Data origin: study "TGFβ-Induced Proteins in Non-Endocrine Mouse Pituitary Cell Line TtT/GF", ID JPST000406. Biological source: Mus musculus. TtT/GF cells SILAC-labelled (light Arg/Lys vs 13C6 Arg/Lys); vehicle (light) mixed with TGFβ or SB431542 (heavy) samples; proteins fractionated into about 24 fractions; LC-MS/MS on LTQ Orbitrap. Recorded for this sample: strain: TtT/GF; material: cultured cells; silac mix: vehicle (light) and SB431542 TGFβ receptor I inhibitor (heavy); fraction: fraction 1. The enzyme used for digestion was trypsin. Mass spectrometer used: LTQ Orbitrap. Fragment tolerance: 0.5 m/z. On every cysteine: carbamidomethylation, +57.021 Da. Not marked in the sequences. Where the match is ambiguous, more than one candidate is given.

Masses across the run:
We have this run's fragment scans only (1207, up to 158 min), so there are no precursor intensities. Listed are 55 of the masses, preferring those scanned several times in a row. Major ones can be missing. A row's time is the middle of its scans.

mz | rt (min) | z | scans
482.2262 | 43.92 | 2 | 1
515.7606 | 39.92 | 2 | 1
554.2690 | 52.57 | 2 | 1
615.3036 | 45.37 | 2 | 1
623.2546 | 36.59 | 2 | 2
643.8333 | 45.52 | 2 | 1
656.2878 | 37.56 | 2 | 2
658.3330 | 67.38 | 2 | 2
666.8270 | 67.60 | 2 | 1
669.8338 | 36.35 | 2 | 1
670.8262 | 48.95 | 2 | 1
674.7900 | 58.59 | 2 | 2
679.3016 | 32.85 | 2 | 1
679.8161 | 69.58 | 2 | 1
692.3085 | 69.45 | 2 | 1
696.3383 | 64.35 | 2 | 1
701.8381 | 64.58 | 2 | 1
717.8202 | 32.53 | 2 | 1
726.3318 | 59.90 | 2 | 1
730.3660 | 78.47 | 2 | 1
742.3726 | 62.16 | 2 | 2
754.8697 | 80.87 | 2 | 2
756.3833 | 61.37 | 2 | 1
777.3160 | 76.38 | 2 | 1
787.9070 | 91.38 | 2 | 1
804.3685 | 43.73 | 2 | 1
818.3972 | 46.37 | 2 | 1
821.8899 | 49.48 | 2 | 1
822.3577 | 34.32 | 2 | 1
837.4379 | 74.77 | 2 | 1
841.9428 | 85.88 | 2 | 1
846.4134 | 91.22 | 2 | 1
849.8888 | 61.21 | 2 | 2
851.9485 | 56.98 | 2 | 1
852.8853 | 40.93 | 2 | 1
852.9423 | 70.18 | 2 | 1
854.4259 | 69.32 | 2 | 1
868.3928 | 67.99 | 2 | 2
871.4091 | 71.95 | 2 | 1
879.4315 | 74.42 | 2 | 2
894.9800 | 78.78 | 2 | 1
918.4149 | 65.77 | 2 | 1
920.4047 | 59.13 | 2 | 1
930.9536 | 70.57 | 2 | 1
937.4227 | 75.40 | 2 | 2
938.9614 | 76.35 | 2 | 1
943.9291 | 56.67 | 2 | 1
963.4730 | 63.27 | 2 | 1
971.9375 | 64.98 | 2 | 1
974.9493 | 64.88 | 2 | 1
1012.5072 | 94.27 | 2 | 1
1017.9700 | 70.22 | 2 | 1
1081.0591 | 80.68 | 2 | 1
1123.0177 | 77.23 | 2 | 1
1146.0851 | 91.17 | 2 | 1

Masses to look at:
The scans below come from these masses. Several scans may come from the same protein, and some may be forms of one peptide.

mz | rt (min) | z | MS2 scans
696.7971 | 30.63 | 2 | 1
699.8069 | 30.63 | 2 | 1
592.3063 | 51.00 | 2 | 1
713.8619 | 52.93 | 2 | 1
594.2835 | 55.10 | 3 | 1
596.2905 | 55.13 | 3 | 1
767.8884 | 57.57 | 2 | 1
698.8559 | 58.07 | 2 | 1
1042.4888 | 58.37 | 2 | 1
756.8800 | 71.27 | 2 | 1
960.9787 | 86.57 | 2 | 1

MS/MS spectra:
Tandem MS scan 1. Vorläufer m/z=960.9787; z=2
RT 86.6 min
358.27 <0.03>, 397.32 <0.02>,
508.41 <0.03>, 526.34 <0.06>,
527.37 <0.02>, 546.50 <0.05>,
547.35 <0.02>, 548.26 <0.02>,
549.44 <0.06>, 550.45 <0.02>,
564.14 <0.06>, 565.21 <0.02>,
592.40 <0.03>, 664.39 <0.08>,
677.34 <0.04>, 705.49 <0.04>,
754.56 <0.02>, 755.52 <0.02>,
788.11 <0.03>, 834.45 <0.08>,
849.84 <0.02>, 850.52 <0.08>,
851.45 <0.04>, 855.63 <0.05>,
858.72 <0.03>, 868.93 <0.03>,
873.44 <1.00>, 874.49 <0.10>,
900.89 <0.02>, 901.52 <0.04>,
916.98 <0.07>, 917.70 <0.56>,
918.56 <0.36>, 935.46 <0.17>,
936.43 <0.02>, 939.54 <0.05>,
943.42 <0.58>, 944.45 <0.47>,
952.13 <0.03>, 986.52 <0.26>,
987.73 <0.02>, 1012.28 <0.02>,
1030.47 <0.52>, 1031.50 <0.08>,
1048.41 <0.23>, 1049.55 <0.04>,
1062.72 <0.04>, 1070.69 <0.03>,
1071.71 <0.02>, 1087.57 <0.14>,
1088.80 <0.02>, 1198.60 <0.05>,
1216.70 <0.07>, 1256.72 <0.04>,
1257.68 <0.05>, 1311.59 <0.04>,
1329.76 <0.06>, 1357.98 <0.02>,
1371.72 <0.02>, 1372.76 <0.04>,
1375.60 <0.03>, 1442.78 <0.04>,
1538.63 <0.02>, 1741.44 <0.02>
Interpretation: DSYLILETLPTEYDSR[+6.0201] (very strong, 99%)
Assignments:
873.44	y7
986.52	y8
1087.57	y9
1216.70	y10
1329.76	y11
1442.78	y12
592.40	b5
705.49	b6
834.45	b7
935.46	b8
1048.41	b9
1375.60	b12
1198.60	y10-H2O
1311.59	y11-H2O
677.34	a6
952.13	p-H2O^2
874.49	y7 13C
936.43	b8 13C
1049.55	b9 13C

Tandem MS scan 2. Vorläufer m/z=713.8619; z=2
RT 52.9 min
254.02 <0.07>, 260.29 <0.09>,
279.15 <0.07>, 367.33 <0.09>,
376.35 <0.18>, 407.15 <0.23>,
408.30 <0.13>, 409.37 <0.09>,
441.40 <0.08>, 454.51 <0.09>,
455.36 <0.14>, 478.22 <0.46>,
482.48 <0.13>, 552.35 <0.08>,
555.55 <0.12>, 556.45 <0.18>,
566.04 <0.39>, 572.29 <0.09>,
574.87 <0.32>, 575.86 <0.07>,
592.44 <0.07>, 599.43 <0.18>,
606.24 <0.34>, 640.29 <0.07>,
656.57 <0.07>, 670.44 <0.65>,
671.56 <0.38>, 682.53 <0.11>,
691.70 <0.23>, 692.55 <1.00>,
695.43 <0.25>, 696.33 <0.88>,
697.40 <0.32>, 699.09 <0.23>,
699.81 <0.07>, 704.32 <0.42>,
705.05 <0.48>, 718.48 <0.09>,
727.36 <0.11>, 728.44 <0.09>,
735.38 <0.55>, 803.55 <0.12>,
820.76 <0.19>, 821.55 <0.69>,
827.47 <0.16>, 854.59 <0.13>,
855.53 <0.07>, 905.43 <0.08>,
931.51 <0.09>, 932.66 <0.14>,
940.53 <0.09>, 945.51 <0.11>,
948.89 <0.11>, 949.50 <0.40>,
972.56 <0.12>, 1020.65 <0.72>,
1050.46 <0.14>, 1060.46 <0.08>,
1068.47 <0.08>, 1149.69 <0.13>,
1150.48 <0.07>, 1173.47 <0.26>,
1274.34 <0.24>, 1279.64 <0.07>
Interpretation: DYQAQEPLDLTK[+6.0201] (very strong, 99%)
Assignments:
254.02	y2
367.33	y3
482.48	y4
692.55	y6
821.55	y7
949.50	y8
1020.65	y9
574.87	y10^2
656.57	y11^2
279.15	b2
407.15	b3
478.22	b4
606.24	b5
735.38	b6
945.51	b8
1060.46	b9
1173.47	b10
803.55	y7-H2O
931.51	y8-H2O
705.05	p-H2O^2

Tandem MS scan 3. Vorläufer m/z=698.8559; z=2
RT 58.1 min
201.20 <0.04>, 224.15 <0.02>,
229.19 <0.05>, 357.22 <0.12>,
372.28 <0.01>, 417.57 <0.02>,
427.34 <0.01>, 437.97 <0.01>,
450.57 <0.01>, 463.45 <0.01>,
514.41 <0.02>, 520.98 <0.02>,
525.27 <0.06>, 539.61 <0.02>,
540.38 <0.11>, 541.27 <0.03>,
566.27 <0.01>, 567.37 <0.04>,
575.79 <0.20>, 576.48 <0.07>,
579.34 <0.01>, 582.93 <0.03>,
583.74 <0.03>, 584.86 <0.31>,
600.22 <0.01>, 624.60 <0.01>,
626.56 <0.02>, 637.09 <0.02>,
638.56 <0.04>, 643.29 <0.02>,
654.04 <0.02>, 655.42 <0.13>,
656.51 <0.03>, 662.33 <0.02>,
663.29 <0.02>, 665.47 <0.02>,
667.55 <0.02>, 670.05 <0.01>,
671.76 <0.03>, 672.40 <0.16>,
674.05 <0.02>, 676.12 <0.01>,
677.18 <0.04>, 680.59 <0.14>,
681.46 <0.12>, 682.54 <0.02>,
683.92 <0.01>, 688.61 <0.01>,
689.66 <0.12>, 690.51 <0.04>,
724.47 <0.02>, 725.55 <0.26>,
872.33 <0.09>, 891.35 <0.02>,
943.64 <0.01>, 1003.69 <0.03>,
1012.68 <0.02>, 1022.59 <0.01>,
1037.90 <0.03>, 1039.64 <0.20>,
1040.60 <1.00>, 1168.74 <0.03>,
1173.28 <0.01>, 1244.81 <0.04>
Interpretation: DIQPAFSADDIAK[+6.0201] (very strong, 99%)
Assignments:
567.37	y5
638.56	y6
725.55	y7
872.33	y8
1040.60	y10
520.98	y10^2
1168.74	y11
584.86	y11^2
229.19	b2
357.22	b3
525.27	b5
672.40	b6
1244.81	b12
575.79	y11-H2O^2
655.42	b6-NH3
201.20	a2
689.66	p-H2O^2
656.51	b6-NH3 13C

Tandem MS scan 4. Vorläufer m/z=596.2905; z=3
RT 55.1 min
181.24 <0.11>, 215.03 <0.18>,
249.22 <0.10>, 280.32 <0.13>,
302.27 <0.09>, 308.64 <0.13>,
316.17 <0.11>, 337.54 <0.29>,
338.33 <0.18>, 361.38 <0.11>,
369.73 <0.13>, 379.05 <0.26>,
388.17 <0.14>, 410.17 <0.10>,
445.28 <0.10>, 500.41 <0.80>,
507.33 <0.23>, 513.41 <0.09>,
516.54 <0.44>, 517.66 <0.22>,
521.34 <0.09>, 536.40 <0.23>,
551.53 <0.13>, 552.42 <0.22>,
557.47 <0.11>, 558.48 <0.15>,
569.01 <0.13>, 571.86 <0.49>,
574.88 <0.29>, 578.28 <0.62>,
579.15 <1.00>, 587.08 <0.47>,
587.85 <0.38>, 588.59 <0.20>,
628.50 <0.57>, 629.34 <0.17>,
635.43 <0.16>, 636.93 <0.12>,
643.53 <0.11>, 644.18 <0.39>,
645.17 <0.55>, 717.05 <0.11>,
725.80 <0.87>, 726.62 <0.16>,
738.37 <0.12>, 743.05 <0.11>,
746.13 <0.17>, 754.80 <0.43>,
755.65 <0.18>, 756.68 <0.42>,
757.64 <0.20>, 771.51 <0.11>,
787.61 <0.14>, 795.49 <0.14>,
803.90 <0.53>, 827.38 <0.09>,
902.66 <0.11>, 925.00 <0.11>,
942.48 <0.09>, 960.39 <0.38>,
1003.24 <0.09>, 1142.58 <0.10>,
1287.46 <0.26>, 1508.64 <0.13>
Interpretation: VDATEESDLAQQYGVR[+6.0201] (very strong, 99%)
Assignments:
181.24	y1
280.32	y2
337.54	y3
500.41	y4
628.50	y5
756.68	y6
379.05	y6^2
827.38	y7
1142.58	y10
571.86	y10^2
215.03	b2
960.39	b9
644.18	b12^2
725.80	b13^2
754.80	b14^2
803.90	b15^2
942.48	b9-H2O
507.33	b10-H2O^2
635.43	b12-H2O^2
717.05	b13-H2O^2
516.54	b10^2 or b5
629.34	y5 13C
757.64	y6 13C

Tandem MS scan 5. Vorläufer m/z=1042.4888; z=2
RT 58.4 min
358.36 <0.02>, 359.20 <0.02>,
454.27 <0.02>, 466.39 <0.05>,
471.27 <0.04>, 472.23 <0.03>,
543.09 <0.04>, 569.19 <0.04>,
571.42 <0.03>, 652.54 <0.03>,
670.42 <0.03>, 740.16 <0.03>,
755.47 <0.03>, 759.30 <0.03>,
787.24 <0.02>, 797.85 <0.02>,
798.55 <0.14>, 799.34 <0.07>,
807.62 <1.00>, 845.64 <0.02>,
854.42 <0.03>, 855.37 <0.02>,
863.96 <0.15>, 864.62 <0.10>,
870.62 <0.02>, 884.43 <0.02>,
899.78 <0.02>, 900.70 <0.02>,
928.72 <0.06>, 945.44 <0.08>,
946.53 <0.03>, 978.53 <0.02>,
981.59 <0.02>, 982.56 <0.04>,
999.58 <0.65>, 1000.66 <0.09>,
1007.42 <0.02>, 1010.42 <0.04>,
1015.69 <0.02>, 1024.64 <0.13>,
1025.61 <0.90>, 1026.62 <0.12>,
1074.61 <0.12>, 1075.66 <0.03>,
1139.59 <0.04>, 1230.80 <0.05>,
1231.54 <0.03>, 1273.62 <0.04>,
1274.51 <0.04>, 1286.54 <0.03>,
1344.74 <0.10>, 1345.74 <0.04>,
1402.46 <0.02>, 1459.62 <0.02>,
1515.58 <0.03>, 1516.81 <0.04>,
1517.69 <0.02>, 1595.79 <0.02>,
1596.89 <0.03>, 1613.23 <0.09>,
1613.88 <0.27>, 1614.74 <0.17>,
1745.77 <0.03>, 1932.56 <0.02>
Interpretation: VEELPGDNGVEFTQDDSVK[+6.0201] (very strong, 99%)
Assignments:
454.27	y4
569.19	y5
798.55	y7
945.44	y8
1074.61	y9
1230.80	y11
1344.74	y12
1516.81	y14
1613.88	y15
807.62	y15^2
863.96	y16^2
358.36	b3
471.27	b4
854.42	b8
1010.42	b10
1139.59	b11
1286.54	b12
1745.77	b16
1595.79	y15-H2O
982.56	a10
946.53	y8 13C
1075.66	y9 13C
1345.74	y12 13C
1517.69	y14 13C
1614.74	y15 13C

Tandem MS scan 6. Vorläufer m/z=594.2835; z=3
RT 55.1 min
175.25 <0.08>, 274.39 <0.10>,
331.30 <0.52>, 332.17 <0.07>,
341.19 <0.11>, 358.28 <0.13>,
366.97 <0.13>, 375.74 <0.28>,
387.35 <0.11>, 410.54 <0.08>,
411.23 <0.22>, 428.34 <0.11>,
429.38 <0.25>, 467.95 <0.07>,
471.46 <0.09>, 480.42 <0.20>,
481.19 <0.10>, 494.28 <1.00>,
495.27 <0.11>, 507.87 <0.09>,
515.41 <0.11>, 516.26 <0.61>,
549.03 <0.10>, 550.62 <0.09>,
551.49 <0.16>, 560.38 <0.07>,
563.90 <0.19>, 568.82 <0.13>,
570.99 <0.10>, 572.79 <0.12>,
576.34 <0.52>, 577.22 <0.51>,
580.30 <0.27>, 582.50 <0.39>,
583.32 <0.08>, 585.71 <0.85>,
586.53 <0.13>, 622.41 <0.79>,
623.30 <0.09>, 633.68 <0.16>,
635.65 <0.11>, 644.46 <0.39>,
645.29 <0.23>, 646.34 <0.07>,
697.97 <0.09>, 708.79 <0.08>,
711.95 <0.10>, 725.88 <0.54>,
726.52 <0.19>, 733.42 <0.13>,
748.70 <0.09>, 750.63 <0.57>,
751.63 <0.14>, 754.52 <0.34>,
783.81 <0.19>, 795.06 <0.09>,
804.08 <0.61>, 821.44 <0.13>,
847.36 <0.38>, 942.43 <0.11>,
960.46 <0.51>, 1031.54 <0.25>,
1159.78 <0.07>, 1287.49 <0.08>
Relative to scan 4, the neutral mass is about 6.02 Da lighter. Shared peaks include scan 4's b9, b12^2, b13^2, b14^2 and b15^2. Shifted by that mass: that scan's y1 to 175.25, y3 to 331.30, y4 to 494.28, y5 to 622.41, y6 to 750.63.
Interpretation: VDATEESDLAQQYGVR (very strong, 99%)
Assignments:
175.25	y1
331.30	y3
494.28	y4
622.41	y5
750.63	y6
375.74	y6^2
821.44	y7
411.23	y7^2
467.95	y8^2
568.82	y10^2
633.68	y11^2
697.97	y12^2
748.70	y13^2
783.81	y14^2
387.35	b4
847.36	b8
960.46	b9
1031.54	b10
580.30	b11^2
1287.49	b12
644.46	b12^2
725.88	b13^2
754.52	b14^2
804.08	b15^2
733.42	y6-NH3
942.43	b9-H2O
795.06	b15-H2O^2
516.26	b5 or b10^2
495.27	y4 13C
623.30	y5 13C
751.63	y6 13C

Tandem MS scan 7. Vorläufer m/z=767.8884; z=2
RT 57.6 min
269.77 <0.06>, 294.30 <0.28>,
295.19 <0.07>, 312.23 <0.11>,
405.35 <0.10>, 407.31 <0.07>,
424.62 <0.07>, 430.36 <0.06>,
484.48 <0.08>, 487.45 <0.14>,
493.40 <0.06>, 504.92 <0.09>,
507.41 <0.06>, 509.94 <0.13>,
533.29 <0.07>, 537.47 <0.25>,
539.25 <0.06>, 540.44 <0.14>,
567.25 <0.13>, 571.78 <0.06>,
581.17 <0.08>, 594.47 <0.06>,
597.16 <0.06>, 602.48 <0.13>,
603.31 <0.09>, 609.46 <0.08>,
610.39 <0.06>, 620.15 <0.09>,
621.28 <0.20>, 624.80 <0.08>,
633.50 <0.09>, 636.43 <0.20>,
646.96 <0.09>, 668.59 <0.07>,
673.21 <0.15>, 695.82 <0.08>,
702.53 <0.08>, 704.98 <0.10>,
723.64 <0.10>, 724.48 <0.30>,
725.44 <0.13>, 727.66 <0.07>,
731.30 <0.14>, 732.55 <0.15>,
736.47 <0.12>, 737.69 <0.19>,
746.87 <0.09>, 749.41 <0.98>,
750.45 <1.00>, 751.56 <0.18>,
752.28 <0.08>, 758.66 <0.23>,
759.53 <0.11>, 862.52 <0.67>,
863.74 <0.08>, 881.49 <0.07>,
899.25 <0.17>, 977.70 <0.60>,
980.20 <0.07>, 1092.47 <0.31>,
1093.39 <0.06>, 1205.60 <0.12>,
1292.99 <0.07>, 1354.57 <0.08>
Interpretation: ELSLDDPEVEQVR[+6.0201] (very strong, 99%)
Assignments:
537.47	y4
636.43	y5
862.52	y7
977.70	y8
1092.47	y9
1205.60	y10
646.96	y11^2
673.21	b6
899.25	b8
1354.57	b12
312.23	b3-H2O
540.44	b5-H2O
752.28	b7-H2O
881.49	b8-H2O
1093.39	y9 13C

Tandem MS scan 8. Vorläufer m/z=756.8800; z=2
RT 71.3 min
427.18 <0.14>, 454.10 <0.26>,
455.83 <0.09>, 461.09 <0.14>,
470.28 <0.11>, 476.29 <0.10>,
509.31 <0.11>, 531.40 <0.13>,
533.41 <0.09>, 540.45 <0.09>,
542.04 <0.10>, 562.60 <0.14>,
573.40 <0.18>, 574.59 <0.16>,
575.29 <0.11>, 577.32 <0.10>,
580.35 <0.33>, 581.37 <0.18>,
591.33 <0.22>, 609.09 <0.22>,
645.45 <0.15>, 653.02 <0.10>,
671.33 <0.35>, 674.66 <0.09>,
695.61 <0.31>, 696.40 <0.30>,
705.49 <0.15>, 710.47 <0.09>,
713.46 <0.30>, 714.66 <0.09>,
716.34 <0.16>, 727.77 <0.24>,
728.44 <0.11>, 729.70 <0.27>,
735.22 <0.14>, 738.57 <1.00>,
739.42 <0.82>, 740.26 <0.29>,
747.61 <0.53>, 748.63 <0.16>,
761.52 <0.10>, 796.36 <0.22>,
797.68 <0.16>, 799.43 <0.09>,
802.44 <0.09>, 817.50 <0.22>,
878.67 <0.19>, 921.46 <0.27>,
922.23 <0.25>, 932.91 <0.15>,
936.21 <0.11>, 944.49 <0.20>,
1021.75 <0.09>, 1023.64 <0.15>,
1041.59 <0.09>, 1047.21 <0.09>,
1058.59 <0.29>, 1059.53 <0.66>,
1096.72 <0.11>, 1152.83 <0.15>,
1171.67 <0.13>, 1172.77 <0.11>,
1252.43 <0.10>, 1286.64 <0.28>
Interpretation: LINIDFTDPDESK[+6.0201] (very strong, 99%)
Assignments:
581.37	y5
696.40	y6
944.49	y8
1059.53	y9
1286.64	y11
817.50	b7
799.43	b7-H2O
747.61	p-H2O^2

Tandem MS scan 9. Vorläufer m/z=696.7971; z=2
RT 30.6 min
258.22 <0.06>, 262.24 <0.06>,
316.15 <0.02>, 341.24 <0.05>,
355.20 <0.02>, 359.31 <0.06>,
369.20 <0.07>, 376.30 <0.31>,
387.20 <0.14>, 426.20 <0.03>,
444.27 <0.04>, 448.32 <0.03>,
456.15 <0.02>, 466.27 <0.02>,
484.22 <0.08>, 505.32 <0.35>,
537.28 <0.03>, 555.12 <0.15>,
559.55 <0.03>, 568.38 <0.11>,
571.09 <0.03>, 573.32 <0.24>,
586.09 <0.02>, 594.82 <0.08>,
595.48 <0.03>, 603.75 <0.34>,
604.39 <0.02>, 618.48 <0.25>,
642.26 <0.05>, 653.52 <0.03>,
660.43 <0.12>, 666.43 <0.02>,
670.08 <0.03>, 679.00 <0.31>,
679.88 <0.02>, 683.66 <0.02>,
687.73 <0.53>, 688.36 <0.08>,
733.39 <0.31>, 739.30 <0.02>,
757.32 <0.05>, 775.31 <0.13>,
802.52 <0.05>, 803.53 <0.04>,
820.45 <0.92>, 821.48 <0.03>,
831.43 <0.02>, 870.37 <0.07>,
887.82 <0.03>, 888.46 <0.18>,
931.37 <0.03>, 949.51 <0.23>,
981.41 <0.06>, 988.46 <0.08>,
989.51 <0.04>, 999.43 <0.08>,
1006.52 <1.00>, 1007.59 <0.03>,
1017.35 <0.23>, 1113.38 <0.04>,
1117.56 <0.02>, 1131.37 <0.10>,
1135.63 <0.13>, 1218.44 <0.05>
Interpretation: ADAEGESDLENSR (very strong, 99%)
Assignments:
262.24	y2
376.30	y3
505.32	y4
618.48	y5
733.39	y6
820.45	y7
949.51	y8
1006.52	y9
1135.63	y10
568.38	y10^2
603.75	y11^2
258.22	b3
387.20	b4
444.27	b5
573.32	b6
660.43	b7
775.31	b8
888.46	b9
1017.35	b10
1218.44	b12
802.52	y7-H2O
988.46	y9-H2O
1117.56	y10-H2O
594.82	y11-H2O^2
369.20	b4-H2O
426.20	b5-H2O
642.26	b7-H2O
757.32	b8-H2O
870.37	b9-H2O
999.43	b10-H2O
687.73	p-H2O^2
821.48	y7 13C
1007.59	y9 13C

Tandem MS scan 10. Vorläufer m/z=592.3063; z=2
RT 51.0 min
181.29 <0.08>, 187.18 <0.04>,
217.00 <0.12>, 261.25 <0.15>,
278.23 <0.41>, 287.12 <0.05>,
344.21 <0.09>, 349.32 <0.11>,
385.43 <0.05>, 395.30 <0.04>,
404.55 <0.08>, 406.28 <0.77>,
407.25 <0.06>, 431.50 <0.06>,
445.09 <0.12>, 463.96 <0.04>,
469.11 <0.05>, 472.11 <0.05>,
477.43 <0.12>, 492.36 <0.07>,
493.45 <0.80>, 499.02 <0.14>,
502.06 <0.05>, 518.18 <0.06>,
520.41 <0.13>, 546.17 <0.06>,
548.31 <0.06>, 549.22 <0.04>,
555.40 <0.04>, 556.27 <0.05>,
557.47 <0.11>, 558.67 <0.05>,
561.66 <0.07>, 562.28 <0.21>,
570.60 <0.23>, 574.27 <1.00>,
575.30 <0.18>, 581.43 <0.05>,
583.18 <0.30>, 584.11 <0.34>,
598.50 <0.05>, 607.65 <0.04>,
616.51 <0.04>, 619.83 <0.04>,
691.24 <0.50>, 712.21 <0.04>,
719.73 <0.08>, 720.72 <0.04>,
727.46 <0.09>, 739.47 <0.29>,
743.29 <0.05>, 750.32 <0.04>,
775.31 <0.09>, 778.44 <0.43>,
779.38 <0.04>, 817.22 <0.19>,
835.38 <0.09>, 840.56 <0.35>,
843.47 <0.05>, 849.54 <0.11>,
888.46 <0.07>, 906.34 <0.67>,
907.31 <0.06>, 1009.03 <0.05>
Interpretation: DDITFVSGAPR[+6.0201] (very strong, 99%)
Assignments:
181.29	y1
278.23	y2
349.32	y3
406.28	y4
493.45	y5
739.47	y7
840.56	y8
477.43	y9^2
344.21	b3
445.09	b4
691.24	b6
778.44	b7
835.38	b8
906.34	b9
261.25	y2-NH3
574.27	b5-H2O
817.22	b8-H2O
888.46	b9-H2O
583.18	p-H2O^2
407.25	y4 13C
575.30	b5-H2O 13C
779.38	b7 13C
907.31	b9 13C

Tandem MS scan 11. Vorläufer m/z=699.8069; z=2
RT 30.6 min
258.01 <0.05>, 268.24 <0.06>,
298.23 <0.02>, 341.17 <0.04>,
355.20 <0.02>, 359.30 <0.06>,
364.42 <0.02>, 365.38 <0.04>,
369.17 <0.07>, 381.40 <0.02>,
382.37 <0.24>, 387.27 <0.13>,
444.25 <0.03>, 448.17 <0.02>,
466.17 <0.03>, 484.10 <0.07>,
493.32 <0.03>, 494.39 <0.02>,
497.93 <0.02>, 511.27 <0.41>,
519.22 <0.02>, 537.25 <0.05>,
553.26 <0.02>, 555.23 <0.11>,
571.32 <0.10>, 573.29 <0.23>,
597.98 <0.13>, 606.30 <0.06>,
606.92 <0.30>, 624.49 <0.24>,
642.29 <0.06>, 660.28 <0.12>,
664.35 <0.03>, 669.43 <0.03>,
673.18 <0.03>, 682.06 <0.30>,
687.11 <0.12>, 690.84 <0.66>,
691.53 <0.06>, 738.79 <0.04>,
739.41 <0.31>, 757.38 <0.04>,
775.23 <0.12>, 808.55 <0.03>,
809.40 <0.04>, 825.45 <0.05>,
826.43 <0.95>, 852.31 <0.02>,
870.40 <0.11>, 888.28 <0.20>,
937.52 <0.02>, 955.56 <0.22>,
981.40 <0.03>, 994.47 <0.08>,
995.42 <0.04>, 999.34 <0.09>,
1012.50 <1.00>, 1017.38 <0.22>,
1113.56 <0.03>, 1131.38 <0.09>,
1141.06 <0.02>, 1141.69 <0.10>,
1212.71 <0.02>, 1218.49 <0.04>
Against scan 9, the neutral mass is about 6.02 Da heavier. The peaks in common include that scan's b4, b5, b6, b7, b8, b9, b10 and b12. Moved by the same mass: that scan's y2 to 268.24, y3 to 382.37, y4 to 511.27, y5 to 624.49, y6 to 739.41.
Interpretation: ADAEGESDLENSR[+6.0201] (very strong, 99%)
Assignments:
268.24	y2
382.37	y3
511.27	y4
624.49	y5
739.41	y6
826.43	y7
955.56	y8
1012.50	y9
1141.69	y10
571.32	y10^2
1212.71	y11
606.92	y11^2
664.35	y12^2
258.01	b3
387.27	b4
444.25	b5
573.29	b6
660.28	b7
775.23	b8
888.28	b9
1017.38	b10
1131.38	b11
1218.49	b12
493.32	y4-H2O
606.30	y5-H2O
808.55	y7-H2O
809.40	y7-NH3
937.52	y8-H2O
994.47	y9-H2O
597.98	y11-H2O^2
369.17	b4-H2O
555.23	b6-H2O
642.29	b7-H2O
757.38	b8-H2O
870.40	b9-H2O
999.34	b10-H2O
1113.56	b11-H2O
359.30	a4
690.84	p-H2O^2

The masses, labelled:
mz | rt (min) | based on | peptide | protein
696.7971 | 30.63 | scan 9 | ADAEGESDLENSR | Tln1
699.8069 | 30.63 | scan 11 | ADAEGESDLENSR[+6.0201] | Tln1
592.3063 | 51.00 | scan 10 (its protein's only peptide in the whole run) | DDITFVSGAPR[+6.0201] | Itga6 (rests on one peptide)
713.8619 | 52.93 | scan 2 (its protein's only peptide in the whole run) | DYQAQEPLDLTK[+6.0201] | Cobll1 (rests on one peptide)
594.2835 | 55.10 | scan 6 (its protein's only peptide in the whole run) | VDATEESDLAQQYGVR | P4hb (rests on one peptide)
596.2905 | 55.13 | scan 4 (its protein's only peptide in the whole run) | VDATEESDLAQQYGVR[+6.0201] | P4hb (rests on one peptide)
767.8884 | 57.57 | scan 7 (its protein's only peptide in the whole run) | ELSLDDPEVEQVR[+6.0201] | Aarsd1 (rests on one peptide)
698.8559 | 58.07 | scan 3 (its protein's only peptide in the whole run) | DIQPAFSADDIAK[+6.0201] | Mcm3 (rests on one peptide)
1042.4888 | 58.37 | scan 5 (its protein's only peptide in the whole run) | VEELPGDNGVEFTQDDSVK[+6.0201] | Fbxo2 (rests on one peptide)
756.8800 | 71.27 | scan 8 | LINIDFTDPDESK[+6.0201] | Prep
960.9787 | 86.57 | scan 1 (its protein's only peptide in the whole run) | DSYLILETLPTEYDSR[+6.0201] | Psmc3 (rests on one peptide)